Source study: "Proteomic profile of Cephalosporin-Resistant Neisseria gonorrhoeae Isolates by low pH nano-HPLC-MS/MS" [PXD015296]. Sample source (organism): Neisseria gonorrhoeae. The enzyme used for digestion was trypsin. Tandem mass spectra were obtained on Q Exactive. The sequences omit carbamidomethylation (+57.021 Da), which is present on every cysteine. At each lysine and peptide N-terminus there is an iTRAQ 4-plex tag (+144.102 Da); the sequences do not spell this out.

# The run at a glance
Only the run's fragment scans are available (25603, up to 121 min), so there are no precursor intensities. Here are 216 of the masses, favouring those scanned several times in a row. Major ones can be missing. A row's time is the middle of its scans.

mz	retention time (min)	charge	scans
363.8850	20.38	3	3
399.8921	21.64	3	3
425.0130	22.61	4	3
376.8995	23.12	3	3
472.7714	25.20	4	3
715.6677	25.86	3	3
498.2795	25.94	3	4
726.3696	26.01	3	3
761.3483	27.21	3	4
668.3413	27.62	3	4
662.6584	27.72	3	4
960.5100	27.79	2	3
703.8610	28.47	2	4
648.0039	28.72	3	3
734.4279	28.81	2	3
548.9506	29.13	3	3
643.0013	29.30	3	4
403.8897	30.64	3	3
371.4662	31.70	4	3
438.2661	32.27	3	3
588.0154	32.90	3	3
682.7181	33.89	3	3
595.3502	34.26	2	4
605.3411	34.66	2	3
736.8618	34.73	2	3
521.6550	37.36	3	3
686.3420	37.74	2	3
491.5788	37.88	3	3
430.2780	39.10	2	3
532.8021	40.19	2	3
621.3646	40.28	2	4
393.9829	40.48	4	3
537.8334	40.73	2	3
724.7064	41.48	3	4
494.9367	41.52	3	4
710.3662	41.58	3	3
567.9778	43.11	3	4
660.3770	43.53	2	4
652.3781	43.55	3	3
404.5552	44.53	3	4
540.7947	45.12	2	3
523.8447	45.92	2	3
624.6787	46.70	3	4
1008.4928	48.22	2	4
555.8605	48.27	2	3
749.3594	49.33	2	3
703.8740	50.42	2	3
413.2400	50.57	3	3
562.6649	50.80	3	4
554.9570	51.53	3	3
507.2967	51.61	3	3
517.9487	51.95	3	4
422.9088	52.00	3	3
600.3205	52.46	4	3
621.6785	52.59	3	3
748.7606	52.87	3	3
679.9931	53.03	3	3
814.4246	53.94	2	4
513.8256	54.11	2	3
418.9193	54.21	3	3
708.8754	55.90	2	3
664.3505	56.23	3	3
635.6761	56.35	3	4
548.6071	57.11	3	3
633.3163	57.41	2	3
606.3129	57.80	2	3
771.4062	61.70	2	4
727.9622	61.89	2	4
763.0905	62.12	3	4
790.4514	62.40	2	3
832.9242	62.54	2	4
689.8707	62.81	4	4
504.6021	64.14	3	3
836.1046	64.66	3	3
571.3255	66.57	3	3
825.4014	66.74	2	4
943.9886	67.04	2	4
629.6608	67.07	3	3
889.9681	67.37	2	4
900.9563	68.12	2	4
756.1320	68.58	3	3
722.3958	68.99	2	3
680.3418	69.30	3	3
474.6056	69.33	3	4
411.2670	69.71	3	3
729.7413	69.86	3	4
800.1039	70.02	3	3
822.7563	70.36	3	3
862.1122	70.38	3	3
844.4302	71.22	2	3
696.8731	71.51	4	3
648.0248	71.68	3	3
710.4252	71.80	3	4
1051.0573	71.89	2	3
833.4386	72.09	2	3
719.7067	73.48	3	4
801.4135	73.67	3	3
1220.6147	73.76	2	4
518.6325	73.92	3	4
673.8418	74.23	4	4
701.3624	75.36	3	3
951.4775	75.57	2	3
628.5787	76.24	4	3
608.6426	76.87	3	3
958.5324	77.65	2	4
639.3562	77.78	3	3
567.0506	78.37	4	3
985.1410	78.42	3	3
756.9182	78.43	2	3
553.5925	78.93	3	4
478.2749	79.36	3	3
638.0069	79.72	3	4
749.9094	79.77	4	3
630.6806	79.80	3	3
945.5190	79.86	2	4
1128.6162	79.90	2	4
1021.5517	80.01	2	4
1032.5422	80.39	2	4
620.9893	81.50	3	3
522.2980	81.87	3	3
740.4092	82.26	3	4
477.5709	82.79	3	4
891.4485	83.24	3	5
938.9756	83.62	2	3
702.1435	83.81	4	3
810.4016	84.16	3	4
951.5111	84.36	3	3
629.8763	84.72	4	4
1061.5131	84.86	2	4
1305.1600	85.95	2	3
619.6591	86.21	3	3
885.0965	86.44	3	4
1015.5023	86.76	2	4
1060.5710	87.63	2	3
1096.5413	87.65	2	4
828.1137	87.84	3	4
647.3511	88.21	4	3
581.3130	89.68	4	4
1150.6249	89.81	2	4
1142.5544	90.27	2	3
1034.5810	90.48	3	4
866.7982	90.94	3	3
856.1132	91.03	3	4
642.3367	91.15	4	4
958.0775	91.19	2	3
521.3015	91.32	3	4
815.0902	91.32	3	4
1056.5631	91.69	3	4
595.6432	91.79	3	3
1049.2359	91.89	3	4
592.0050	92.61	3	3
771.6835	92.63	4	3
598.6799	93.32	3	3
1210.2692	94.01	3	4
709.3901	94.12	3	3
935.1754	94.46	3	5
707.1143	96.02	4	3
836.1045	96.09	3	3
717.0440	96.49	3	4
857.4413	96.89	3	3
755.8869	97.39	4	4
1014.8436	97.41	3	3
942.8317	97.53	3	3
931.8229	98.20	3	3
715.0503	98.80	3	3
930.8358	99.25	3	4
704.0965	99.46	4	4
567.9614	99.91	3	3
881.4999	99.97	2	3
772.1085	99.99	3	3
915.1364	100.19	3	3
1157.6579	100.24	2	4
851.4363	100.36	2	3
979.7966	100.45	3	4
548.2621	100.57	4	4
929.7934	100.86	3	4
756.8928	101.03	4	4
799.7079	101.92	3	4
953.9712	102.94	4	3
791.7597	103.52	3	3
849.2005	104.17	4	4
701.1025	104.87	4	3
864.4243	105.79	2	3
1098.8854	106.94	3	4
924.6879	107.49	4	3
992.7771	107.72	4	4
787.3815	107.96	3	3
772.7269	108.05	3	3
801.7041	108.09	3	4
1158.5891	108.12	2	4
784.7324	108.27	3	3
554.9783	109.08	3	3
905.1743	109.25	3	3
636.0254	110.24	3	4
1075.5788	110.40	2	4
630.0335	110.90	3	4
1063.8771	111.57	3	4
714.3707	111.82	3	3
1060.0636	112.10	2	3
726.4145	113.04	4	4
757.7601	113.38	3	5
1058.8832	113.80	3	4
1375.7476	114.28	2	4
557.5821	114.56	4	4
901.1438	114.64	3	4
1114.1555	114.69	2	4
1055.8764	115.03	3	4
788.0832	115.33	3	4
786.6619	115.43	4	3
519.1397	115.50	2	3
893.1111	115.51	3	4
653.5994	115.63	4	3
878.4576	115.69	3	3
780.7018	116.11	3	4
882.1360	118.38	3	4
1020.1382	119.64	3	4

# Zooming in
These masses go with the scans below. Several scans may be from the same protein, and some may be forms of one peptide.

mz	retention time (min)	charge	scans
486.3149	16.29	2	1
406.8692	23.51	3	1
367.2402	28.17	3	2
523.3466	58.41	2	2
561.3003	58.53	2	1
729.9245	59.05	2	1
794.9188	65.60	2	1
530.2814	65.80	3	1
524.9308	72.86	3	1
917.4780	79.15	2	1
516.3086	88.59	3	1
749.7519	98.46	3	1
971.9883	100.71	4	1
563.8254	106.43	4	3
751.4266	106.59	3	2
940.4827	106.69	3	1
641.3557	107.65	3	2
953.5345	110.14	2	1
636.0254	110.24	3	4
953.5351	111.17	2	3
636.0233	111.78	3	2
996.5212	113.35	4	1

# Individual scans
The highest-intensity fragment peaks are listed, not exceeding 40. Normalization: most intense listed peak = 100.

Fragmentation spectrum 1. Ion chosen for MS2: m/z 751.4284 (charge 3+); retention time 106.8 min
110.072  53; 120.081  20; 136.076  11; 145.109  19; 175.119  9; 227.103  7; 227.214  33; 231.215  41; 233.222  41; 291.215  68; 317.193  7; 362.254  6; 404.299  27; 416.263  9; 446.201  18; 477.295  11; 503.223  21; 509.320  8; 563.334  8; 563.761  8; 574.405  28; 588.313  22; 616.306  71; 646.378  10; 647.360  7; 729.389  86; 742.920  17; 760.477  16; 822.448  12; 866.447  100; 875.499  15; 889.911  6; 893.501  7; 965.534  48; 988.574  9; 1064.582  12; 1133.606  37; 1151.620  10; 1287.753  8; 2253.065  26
Assignments: 291.215: y1 +K | 404.299: y2 +I | 574.405: y4 +GL | 760.477: y6 +AD | 875.499: y7 +D | 988.574: y8 +L | 1287.753: y11 +VSL | 446.201: b3 +ADD | 503.223: b4 +G | 616.306: b5 +L | 729.389: b6 +I | 866.447: b7 +H | 1064.582: b9 +VV | 1151.620: b10 +S | 1133.606: b10-H2O | 588.313: a5 | 110.072: imm. H | 145.109: whole tag
Peptide candidates:
1. ADDGLIHVVSLLDADGLIK	very strong, 99%

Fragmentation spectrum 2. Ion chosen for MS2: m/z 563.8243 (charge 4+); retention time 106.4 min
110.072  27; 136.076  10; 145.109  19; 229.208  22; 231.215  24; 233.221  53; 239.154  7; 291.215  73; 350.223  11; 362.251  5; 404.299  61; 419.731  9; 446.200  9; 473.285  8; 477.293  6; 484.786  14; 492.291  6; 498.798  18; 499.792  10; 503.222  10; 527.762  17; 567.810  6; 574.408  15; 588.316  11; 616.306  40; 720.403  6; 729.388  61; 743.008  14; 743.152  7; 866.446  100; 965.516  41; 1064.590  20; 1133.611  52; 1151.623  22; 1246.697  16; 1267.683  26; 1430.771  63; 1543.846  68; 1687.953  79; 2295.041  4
Same neutral mass as scan 1, at another charge and at about the same time. The peaks in common include that scan's b5, b6, b7, b9, b10, y1, y2 and y4.
Assignments: 291.215: y1 +K | 404.299: y2 +I | 574.408: y4 +GL | 446.200: b3 +ADD | 503.222: b4 +G | 616.306: b5 +L | 729.388: b6 +I | 866.446: b7 +H | 965.516: b8 +V | 1064.590: b9 +V | 1151.623: b10 +S | 1133.611: b10-H2O | 1246.697: b11-H2O | 588.316: a5 | 110.072: imm. H | 145.109: whole tag
Peptide candidates:
1. ADDGLIHVVSLLDADGLIK	very strong, 99%

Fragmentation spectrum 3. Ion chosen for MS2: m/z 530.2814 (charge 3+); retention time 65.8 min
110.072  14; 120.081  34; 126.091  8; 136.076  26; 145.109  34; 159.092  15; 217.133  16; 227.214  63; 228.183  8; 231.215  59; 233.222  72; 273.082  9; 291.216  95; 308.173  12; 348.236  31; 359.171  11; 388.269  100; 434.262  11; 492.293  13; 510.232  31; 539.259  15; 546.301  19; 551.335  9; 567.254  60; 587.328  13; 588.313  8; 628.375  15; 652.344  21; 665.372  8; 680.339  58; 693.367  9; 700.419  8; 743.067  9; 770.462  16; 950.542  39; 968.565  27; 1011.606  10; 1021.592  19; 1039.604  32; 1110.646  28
Assignments: 291.216: y1 +K | 388.269: y2 +P | 551.335: y3 +Y | 665.372: y4 +N | 308.173: b1 +Y | 510.232: b3 +SN(deam) | 567.254: b4 +G | 680.339: b5 +L | 539.259: a4 | 652.344: a5 | 359.171: PFN internal | 120.081: imm. F | 136.076: imm. Y | 145.109: whole tag
Peptide candidates:
1. YSN(deam)GLPFNYPK	very strong, 98%

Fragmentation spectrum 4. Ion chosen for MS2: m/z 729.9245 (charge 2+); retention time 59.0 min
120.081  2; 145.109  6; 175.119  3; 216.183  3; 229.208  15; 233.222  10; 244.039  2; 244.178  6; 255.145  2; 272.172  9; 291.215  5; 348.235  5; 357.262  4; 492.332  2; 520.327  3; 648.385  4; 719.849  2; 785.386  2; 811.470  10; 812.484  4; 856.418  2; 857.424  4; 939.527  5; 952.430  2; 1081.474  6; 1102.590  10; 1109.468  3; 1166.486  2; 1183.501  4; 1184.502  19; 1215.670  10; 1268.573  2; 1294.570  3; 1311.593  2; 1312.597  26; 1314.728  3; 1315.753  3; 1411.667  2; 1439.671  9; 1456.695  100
Assignments: 175.119: y1 +R | 272.172: y2 +P | 811.470: y7 | 939.527: y8 +Q | 1102.590: y9 +Y | 1215.670: y10 +I | 244.178: b1 +V | 357.262: b2 +I | 520.327: b3 +Y | 648.385: b4 +Q | 255.145: y2-NH3 | 216.183: a1 | 492.332: a3 | 145.109: whole tag
Peptide candidates:
1. VIYQPVTIEPR	very strong, 99%

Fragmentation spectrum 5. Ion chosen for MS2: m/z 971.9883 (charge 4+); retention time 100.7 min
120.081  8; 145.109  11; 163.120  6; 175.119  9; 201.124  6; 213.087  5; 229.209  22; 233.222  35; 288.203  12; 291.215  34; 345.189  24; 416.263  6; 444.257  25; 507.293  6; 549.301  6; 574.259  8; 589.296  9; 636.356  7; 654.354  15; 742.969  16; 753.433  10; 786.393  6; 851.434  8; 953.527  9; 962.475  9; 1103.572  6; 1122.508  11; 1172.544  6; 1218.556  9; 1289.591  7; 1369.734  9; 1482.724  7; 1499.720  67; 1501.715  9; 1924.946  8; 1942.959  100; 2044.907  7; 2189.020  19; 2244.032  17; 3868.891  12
Assignments: no ion series assigned
Peptide candidates: no peptide assigned

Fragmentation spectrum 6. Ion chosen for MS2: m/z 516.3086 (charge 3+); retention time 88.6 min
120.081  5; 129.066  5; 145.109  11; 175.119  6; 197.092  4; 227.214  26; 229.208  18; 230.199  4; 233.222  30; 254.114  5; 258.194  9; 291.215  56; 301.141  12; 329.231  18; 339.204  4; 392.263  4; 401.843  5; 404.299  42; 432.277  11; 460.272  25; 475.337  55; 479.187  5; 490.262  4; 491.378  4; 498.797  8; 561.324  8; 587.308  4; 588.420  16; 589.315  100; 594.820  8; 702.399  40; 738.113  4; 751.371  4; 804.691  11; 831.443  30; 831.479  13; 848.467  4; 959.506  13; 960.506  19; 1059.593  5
Assignments: 291.215: y1 +K | 404.299: y2 +L | 475.337: y3 +A | 588.420: y4 +I | 258.194: b1 +L | 329.231: b2 +A | 460.272: b3 +M | 589.315: b4 +E | 702.399: b5 +L | 831.443: b6 +E | 959.506: b7 +Q | 230.199: a1 | 432.277: a3 | 561.324: a4 | 145.109: whole tag
Peptide candidates:
1. LAMELEQIALK	very strong, 99%

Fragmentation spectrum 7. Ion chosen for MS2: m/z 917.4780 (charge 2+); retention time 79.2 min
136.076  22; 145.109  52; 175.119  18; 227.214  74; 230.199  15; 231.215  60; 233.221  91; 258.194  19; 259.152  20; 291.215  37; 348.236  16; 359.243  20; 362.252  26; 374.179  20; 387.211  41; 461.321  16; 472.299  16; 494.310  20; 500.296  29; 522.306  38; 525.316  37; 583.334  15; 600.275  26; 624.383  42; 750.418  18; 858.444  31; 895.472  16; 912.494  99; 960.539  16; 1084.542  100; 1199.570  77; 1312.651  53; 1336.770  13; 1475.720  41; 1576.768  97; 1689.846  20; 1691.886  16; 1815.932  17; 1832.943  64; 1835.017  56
Assignments: 175.119: y1 +R | 912.494: y7 | 1084.542: y9 +GD | 1199.570: y10 +D | 1312.651: y11 +I | 1475.720: y12 +Y | 1576.768: y13 +T | 258.194: b1 +I | 359.243: b2 +T | 522.306: b3 +Y | 750.418: b5 +ID | 895.472: y7-NH3 | 230.199: a1 | 494.310: a3 | 136.076: imm. Y | 145.109: whole tag
Peptide candidates:
1. ITYIDGDQGLLYYR	very strong, 99%

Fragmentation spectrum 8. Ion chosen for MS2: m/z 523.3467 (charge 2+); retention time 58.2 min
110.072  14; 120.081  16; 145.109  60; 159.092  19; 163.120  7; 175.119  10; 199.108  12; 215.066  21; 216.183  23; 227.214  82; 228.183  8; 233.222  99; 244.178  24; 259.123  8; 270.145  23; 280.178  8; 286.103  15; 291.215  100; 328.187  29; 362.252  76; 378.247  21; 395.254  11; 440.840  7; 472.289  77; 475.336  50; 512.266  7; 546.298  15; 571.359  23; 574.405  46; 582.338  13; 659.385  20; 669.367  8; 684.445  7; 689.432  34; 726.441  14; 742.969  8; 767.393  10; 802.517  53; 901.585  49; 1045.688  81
Assignments: 291.215: y1 +K | 362.252: y2 +A | 475.336: y3 +L | 574.405: y4 +V | 689.432: y5 +D | 802.517: y6 +L | 244.178: b1 +V | 472.289: b3 +LD | 571.359: b4 +V | 684.445: b5 +L | 216.183: a1 | 1045.688: parent | 328.187: LDV internal | 145.109: whole tag
Peptide candidates:
1. VLDVLAK	very strong, 99%

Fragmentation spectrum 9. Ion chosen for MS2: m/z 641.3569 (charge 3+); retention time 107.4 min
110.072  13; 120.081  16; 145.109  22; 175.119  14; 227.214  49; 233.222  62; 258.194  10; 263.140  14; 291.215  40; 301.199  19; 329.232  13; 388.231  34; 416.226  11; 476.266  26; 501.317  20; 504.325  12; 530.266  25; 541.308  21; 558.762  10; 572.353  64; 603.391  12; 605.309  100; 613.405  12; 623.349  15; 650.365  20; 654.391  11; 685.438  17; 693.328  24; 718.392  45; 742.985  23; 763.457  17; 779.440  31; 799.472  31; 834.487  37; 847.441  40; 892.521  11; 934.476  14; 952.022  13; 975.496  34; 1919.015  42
Assignments: 263.140: y2 +PF | 650.365: y4 +KD | 763.457: y5 +L | 834.487: y6 +A | 258.194: b1 +L | 329.232: b2 +A | 476.266: b3 +M(ox) | 605.309: b4 +E | 718.392: b5 +L | 847.441: b6 +E | 975.496: b7 +Q | 541.308: b4-CH4SO | 501.317: LKD internal | 572.353: ALKD internal | 120.081: imm. F | 145.109: whole tag
Peptide candidates:
1. LAM(ox)ELEQIALKDPF	very strong, 99%

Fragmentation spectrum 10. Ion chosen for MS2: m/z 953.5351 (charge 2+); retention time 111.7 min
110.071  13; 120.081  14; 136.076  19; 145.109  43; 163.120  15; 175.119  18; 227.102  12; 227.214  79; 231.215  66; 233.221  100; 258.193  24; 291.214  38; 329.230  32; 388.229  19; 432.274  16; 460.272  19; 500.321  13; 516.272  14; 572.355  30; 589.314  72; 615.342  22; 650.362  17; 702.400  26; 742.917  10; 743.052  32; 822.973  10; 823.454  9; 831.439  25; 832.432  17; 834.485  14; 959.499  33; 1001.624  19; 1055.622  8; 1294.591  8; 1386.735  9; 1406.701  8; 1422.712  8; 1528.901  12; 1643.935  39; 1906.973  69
Against scan 9, this peptide measures about 15.99 Da lighter. The peaks in common include scan 9's b1, b2, y4 and y6. Moved by the same mass: scan 9's b3 to 460.272, b4 to 589.314, b5 to 702.400, b6 to 831.439, b7 to 959.499.
Assignments: 650.362: y4 | 834.485: y6 +AL | 258.193: b1 +L | 329.230: b2 +A | 460.272: b3 +M | 589.314: b4 +E | 702.400: b5 +L | 831.439: b6 +E | 959.499: b7 +Q | 1528.901: b11 | 1643.935: b12 +D | 432.274: a3 | 572.355: ALKD internal | 120.081: imm. F | 145.109: whole tag
Peptide candidates:
1. LAMELEQIALKDPF	very strong, 99%

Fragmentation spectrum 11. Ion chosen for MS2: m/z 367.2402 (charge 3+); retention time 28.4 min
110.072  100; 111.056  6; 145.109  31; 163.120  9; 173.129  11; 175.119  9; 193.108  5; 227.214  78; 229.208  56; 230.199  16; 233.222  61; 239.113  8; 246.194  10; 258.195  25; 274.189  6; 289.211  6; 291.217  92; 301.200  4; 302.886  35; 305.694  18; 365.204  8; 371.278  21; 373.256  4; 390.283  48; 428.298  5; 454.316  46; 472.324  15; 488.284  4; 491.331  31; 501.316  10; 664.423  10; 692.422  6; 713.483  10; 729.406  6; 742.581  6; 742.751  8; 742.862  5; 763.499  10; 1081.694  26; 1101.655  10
Assignments: 291.217: y1 +K | 390.283: y2 +V | 491.331: y3 +T | 258.195: b1 +I | 371.278: b2 +L | 472.324: b3 +T | 274.189: y1-NH3 | 373.256: y2-NH3 | 305.694: y4-H2O++ | 454.316: b3-H2O | 692.422: b5-H2O | 230.199: a1 | 239.113: TH internal | 110.072: imm. H | 145.109: whole tag
Peptide candidates:
1. ILTHTVK	very strong, 99%

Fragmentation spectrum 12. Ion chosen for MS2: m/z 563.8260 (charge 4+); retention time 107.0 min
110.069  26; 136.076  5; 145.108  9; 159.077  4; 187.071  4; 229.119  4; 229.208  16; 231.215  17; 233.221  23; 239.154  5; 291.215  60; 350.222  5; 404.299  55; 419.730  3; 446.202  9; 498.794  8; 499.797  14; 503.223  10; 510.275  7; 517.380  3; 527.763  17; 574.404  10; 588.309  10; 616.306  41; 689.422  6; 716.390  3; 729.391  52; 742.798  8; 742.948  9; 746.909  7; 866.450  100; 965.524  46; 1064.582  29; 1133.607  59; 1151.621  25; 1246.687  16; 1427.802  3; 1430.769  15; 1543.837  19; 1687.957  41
The same precursor as scan 2. Recurring here: that scan's b6, b7, b8, b9, b10, y1, y2 and y4.
Assignments: 291.215: y1 +K | 404.299: y2 +I | 517.380: y3 +L | 574.404: y4 +G | 446.202: b3 +ADD | 503.223: b4 +G | 616.306: b5 +L | 729.391: b6 +I | 866.450: b7 +H | 965.524: b8 +V | 1064.582: b9 +V | 1151.621: b10 +S | 746.909: b13++ +LLD | 1133.607: b10-H2O | 1246.687: b11-H2O | 588.309: a5 | 159.077: DA-CO internal | 187.071: DA internal | 229.119: LD internal | 110.069: imm. H | 145.108: whole tag
Peptide candidates:
1. ADDGLIHVVSLLDADGLIK	very strong, 99%

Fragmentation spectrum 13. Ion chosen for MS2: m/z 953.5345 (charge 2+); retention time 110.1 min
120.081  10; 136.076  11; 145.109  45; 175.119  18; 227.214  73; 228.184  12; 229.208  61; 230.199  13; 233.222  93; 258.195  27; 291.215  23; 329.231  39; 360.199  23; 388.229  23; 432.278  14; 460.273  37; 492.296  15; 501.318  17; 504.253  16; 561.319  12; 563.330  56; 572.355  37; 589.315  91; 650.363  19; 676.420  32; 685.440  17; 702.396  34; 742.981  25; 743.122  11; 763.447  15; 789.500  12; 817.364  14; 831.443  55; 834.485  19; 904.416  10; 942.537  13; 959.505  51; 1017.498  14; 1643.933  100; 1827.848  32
The same precursor as scan 10, but 2 min earlier. Recurring here: scan 10's b3, b4, b5, b6, b7, b12, y4 and y6.
Assignments: 650.363: y4 | 763.447: y5 +L | 834.485: y6 +A | 258.195: b1 +L | 329.231: b2 +A | 460.273: b3 +M | 589.315: b4 +E | 702.396: b5 +L | 831.443: b6 +E | 959.505: b7 +Q | 1643.933: b12 | 230.199: a1 | 432.278: a3 | 561.319: a4 | 388.229: KD internal | 501.318: LKD internal | 572.355: ALKD internal | 120.081: imm. F | 145.109: whole tag
Peptide candidates:
1. LAMELEQIALKDPF	very strong, 99%

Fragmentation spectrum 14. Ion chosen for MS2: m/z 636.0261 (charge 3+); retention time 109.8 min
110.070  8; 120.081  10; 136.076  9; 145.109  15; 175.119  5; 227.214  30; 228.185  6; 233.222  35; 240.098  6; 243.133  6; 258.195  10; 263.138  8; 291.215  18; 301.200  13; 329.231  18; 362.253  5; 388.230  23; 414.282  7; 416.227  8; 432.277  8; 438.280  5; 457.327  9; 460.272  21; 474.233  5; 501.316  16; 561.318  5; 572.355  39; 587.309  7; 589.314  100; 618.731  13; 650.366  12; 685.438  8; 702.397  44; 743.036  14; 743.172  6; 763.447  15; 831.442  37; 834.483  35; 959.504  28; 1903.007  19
The same neutral mass as scan 10, at another charge, but 2 min earlier. Shared peaks include that scan's b2, b3, b4, b5, b6, b7, y4 and y6.
Assignments: 263.138: y2 +PF | 650.366: y4 +KD | 763.447: y5 +L | 834.483: y6 +A | 258.195: b1 +L | 329.231: b2 +A | 460.272: b3 +M | 589.314: b4 +E | 702.397: b5 +L | 831.442: b6 +E | 959.504: b7 +Q | 432.277: a3 | 561.318: a4 | 243.133: EL internal | 388.230: KD internal | 457.327: ALK internal | 501.316: LKD internal | 572.355: ALKD internal | 120.081: imm. F | 145.109: whole tag
Peptide candidates:
1. LAMELEQIALKDPF	very strong, 99%

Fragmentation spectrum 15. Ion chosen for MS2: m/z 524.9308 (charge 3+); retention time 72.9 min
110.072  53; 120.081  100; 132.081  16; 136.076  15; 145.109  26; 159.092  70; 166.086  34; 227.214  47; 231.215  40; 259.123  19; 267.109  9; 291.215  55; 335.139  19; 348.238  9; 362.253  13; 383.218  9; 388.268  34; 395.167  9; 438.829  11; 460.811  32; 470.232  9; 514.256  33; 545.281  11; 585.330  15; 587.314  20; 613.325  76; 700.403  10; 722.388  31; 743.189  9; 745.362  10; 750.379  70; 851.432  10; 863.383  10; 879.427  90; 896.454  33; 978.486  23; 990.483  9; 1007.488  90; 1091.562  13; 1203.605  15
Assignments: 166.086: y1 +F | 383.218: b2 +HT | 514.256: b3 +M | 613.325: b4 +V | 750.379: b5 +H | 879.427: b6 +E | 1007.488: b7 +Q | 1203.605: b9-H2O | 585.330: a4 | 722.388: a5 | 851.432: a6 | 267.109: HE internal | 395.167: HEQ internal | 110.072: imm. H | 120.081: imm. F | 159.092: imm. W | 145.109: whole tag
Peptide candidates:
1. HTMVHEQLTWF	very strong, 99%

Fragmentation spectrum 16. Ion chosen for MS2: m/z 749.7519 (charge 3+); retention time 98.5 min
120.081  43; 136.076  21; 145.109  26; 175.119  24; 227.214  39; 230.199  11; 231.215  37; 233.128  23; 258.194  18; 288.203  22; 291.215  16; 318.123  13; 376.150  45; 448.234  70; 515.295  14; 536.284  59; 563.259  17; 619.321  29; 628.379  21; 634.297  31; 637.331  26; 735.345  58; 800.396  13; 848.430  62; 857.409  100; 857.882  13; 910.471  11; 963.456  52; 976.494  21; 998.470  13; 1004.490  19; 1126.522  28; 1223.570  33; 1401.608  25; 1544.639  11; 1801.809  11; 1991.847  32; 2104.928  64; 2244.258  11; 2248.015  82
Assignments: 175.119: y1 +R | 288.203: y2 +I | 910.471: y8 | 515.295: b4 | 628.379: b5 +L | 145.109: whole tag
Peptide candidates:
1. AGLELPVLEASIGHDVVDIR	strong, 90%

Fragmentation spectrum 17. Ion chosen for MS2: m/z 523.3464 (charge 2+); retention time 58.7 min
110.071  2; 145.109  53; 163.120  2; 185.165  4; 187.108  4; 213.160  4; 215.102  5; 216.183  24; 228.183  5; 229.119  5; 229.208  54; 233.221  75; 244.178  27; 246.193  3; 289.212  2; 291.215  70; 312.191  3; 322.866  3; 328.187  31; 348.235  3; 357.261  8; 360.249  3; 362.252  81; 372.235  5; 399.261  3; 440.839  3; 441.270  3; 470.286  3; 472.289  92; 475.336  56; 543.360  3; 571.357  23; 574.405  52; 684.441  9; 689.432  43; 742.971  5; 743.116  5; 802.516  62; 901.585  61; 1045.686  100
The same precursor as scan 8. Recurring here: that scan's b4, b5, y1, y2, y3, y4, y5 and y6.
Assignments: 291.215: y1 +K | 362.252: y2 +A | 475.336: y3 +L | 574.405: y4 +V | 689.432: y5 +D | 802.516: y6 +L | 244.178: b1 +V | 357.261: b2 +L | 472.289: b3 +D | 571.357: b4 +V | 684.441: b5 +L | 216.183: a1 | 543.360: a4 | 1045.686: parent | 185.165: VL-CO internal | 187.108: DV-CO internal | 213.160: VL internal | 215.102: DV internal | 229.119: LD internal | 328.187: LDV internal | 441.270: LDVL internal | 145.109: whole tag
Peptide candidates:
1. VLDVLAK	very strong, 99%

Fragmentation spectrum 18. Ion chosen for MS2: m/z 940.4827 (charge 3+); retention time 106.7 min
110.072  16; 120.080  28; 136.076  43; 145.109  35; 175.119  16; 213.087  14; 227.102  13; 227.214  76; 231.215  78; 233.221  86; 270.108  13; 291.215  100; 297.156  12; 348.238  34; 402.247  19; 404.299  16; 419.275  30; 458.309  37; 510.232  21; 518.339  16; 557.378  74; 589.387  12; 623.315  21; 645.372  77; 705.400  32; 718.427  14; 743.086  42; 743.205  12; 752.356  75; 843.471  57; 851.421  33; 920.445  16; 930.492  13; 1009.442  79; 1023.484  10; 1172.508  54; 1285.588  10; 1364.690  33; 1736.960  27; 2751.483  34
Assignments: 291.215: y1 +K | 419.275: y2 +Q | 645.372: y4 +PE | 843.471: y6 +PT | 510.232: b3 +SDY | 623.315: b4 +L | 752.356: b5 +E | 851.421: b6 +V | 402.247: y2-NH3 | 136.076: imm. Y | 145.109: whole tag
Peptide candidates:
1. SDYLEVCYLLIYGELPTPEQK via the M+1 peak	strong, 90%

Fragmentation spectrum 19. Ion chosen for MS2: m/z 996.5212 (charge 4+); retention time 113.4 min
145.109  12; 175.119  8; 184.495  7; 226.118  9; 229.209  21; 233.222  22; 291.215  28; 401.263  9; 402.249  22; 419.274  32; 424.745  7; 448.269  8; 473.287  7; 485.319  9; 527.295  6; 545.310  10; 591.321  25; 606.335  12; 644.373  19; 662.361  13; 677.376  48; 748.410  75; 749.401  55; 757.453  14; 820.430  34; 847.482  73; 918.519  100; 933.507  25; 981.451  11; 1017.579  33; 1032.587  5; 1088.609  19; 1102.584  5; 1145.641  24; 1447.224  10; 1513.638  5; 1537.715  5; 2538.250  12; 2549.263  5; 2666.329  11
Assignments: no ion series assigned
Peptide candidates: no reliable match

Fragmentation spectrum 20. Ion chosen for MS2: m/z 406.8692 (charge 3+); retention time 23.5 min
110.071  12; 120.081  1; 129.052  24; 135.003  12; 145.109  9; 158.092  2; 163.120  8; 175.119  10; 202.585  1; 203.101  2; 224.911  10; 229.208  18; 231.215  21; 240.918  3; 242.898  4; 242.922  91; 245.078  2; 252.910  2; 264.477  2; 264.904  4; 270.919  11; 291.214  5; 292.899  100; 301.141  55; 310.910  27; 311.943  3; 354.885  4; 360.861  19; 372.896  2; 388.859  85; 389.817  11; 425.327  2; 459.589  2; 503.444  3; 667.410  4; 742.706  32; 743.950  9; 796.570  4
Assignments: no ion series assigned
Peptide candidates: unknown

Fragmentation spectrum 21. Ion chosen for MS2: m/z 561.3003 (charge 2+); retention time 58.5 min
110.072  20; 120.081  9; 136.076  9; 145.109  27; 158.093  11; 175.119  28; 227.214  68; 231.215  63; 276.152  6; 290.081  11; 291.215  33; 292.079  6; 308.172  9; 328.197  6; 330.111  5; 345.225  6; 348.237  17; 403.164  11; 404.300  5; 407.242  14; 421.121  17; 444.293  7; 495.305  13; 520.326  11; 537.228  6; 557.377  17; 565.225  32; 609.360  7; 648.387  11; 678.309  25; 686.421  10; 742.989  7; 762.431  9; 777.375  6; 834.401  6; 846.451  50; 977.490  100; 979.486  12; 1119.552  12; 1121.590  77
Assignments: 175.119: y1 +R | 345.225: y3 +GL | 444.293: y4 +V | 557.377: y5 +L | 686.421: y6 +E | 846.451: y7 +C | 276.152: b1 +M | 565.225: b3 +CE | 678.309: b4 +L | 777.375: b5 +V | 834.401: b6 +G | 158.093: y1-NH3 | 328.197: y3-NH3 | 537.228: a3 | 1121.590: parent | 403.164: CEL internal | 145.109: whole tag
Peptide candidates:
1. MCELVGLR	very strong, 99%
Probably mixed in: YVIQNVAHNFGK, charge 3, m/z 559.98; its peaks: 291.215: y1 | 348.237: y2 | 407.242: b2 | 495.305: y3 | 520.326: b3 | 648.387: b4 | 762.431: b5

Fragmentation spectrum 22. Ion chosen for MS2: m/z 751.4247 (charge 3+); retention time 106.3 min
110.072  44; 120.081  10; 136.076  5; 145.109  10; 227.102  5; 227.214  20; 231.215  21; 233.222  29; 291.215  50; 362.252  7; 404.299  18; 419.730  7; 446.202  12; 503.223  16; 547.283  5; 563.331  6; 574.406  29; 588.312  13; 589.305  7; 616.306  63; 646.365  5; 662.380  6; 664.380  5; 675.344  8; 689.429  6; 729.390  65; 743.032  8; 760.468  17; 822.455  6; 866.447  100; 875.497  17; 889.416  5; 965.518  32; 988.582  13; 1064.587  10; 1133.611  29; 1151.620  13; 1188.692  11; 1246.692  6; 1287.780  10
The same precursor as scan 1. Shared peaks include scan 1's b9, b10, y1, y2, y4, y6, y7 and y8.
Assignments: 291.215: y1 +K | 404.299: y2 +I | 574.406: y4 +GL | 689.429: y5 +D | 760.468: y6 +A | 875.497: y7 +D | 988.582: y8 +L | 1188.692: y10 +SL | 446.202: b3 +ADD | 503.223: b4 +G | 616.306: b5 +L | 729.390: b6 +I | 866.447: b7 +H | 965.518: b8 +V | 1064.587: b9 +V | 1151.620: b10 +S | 1133.611: b10-H2O | 1246.692: b11-H2O | 588.312: a5 | 110.072: imm. H | 145.109: whole tag
Peptide candidates:
1. ADDGLIHVVSLLDADGLIK	strong, 90%

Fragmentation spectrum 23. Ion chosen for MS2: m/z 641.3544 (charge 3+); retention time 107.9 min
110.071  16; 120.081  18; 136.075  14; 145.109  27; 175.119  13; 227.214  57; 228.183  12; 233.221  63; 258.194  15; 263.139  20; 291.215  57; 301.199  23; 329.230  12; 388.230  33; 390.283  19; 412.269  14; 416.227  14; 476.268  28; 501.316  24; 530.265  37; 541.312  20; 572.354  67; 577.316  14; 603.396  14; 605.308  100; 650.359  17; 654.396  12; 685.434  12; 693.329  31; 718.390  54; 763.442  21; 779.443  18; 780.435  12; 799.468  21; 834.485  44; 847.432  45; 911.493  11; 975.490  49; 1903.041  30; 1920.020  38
Same precursor as scan 9. The peaks in common include scan 9's b4, b5, b6, b7, y2, y4, y5 and y6.
Assignments: 263.139: y2 +PF | 650.359: y4 +KD | 763.442: y5 +L | 834.485: y6 +A | 258.194: b1 +L | 329.230: b2 +A | 476.268: b3 +M(ox) | 605.308: b4 +E | 718.390: b5 +L | 847.432: b6 +E | 975.490: b7 +Q | 412.269: b3-CH4SO | 541.312: b4-CH4SO | 654.396: b5-CH4SO | 911.493: b7-CH4SO | 577.316: a4 | 501.316: LKD internal | 572.354: ALKD internal | 120.081: imm. F | 145.109: whole tag
Peptide candidates:
1. LAM(ox)ELEQIALKDPF	very strong, 99%

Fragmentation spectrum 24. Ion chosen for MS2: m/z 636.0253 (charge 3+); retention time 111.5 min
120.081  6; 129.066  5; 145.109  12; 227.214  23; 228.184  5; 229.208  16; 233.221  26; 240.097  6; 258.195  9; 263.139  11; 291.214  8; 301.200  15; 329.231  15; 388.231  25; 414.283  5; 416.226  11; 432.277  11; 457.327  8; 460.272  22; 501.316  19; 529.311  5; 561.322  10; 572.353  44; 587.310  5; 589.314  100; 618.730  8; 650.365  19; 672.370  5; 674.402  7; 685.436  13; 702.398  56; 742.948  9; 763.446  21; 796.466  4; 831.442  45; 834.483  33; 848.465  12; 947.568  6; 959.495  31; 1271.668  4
The same neutral mass as scan 13, in a different charge state. Shared peaks include scan 13's b3, b4, b5, b6, b7, y4, y5 and y6.
Assignments: 263.139: y2 +PF | 650.365: y4 +KD | 763.446: y5 +L | 834.483: y6 +A | 947.568: y7 +I | 258.195: b1 +L | 329.231: b2 +A | 460.272: b3 +M | 589.314: b4 +E | 702.398: b5 +L | 831.442: b6 +E | 959.495: b7 +Q | 529.311: y8-H2O++ | 432.277: a3 | 561.322: a4 | 674.402: a5 | 388.231: KD internal | 457.327: ALK internal | 501.316: LKD internal | 572.353: ALKD internal | 120.081: imm. F | 145.109: whole tag
Peptide candidates:
1. LAMELEQIALKDPF	very strong, 99%

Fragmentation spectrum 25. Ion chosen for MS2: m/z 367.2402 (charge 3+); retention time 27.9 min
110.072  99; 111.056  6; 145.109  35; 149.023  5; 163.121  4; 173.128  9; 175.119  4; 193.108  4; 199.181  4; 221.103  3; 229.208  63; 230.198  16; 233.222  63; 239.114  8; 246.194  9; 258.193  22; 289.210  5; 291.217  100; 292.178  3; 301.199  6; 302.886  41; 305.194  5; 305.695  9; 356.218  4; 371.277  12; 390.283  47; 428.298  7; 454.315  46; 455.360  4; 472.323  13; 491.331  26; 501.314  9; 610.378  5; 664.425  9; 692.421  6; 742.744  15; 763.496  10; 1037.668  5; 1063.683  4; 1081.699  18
Same precursor as scan 11. Shared peaks include scan 11's b1, b2, b3, y1, y2 and y3.
Assignments: 291.217: y1 +K | 390.283: y2 +V | 491.331: y3 +T | 258.193: b1 +I | 371.277: b2 +L | 472.323: b3 +T | 305.194: b4++ +H | 610.378: y4-H2O | 305.695: y4-H2O++ | 356.218: y5-H2O++ | 454.315: b3-H2O | 692.421: b5-H2O | 230.198: a1 | 221.103: TH-H2O internal | 239.114: TH internal | 110.072: imm. H | 145.109: whole tag
Peptide candidates:
1. ILTHTVK	very strong, 99%

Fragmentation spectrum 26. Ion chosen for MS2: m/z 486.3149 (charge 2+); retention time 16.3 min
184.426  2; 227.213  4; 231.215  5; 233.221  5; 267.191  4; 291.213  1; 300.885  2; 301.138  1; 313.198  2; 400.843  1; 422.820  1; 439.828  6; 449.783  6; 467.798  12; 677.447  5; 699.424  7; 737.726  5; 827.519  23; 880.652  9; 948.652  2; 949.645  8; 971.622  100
Assignments: no ion series assigned
Peptide candidates: unassigned

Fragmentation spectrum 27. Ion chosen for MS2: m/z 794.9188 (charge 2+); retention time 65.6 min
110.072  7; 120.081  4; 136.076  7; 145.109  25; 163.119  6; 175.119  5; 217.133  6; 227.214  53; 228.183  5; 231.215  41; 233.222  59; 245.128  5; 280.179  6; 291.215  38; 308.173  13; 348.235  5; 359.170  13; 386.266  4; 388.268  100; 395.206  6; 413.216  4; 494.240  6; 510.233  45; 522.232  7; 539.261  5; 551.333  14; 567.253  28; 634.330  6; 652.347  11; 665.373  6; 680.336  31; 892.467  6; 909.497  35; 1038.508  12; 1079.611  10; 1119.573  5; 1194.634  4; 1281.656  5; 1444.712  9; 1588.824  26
The same neutral mass as scan 3, at another charge and at about the same time. The peaks in common include that scan's b1, b3, b4, b5, y1, y2, y3 and y4.
Assignments: 291.215: y1 +K | 388.268: y2 +P | 551.333: y3 +Y | 665.373: y4 +N | 909.497: y6 +PF | 1079.611: y8 +GL | 1194.634: y9 +N(deam) | 1281.656: y10 +S | 308.173: b1 +Y | 395.206: b2 +S | 510.233: b3 +N(deam) | 567.253: b4 +G | 680.336: b5 +L | 1038.508: b8 +PFN | 892.467: y6-NH3 | 280.179: a1 | 539.261: a4 | 652.347: a5 | 1588.824: parent | 217.133: PF-CO internal | 245.128: PF internal | 359.170: PFN internal | 522.232: PFNY internal | 120.081: imm. F | 136.076: imm. Y | 145.109: whole tag
Peptide candidates:
1. YSN(deam)GLPFNYPK	very strong, 99%

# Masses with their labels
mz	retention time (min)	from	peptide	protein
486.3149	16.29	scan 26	unassigned	-
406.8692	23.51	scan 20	unassigned	-
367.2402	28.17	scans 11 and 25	ILTHTVK	abgT
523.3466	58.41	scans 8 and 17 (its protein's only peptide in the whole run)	VLDVLAK	murE (rests on one peptide)
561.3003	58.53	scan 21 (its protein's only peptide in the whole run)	MCELVGLR	rluF (rests on one peptide)
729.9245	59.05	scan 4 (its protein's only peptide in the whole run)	VIYQPVTIEPR	nuoC (rests on one peptide)
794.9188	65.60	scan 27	YSN(deam)GLPFNYPK	gltA
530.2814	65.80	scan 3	YSN(deam)GLPFNYPK	gltA
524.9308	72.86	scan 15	HTMVHEQLTWF	gltA
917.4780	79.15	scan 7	ITYIDGDQGLLYYR	gltA
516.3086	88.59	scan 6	LAMELEQIALK	gltA
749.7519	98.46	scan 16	AGLELPVLEASIGHDVVDIR	gltA
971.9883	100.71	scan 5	unassigned	-
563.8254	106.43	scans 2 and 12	ADDGLIHVVSLLDADGLIK	abgT
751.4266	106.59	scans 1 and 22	ADDGLIHVVSLLDADGLIK	abgT
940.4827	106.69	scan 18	SDYLEVCYLLIYGELPTPEQK via the M+1 peak	gltA
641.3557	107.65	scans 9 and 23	LAM(ox)ELEQIALKDPF	gltA
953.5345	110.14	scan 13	LAMELEQIALKDPF	gltA
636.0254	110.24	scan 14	LAMELEQIALKDPF	gltA
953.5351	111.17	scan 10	LAMELEQIALKDPF	gltA
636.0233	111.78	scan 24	LAMELEQIALKDPF	gltA
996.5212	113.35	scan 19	unassigned	-

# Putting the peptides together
- Scans 1, 2, 11, 12, 22 and 25: 2 peptides of Antibiotic resistance efflux pump component (abgT, A0AB74EAL2). These scans cover residues 63-88 of its 522 residues.
- Scans 3, 6, 7, 9, 10, 13, 14, 15, 16, 18, 23, 24 and 27: 7 peptides of Citrate synthase (gltA, A0A1D3I821). These scans cover residues 13-32, 57-70, 81-101, 111-121, 179-189 and 338-351 of its 427 residues.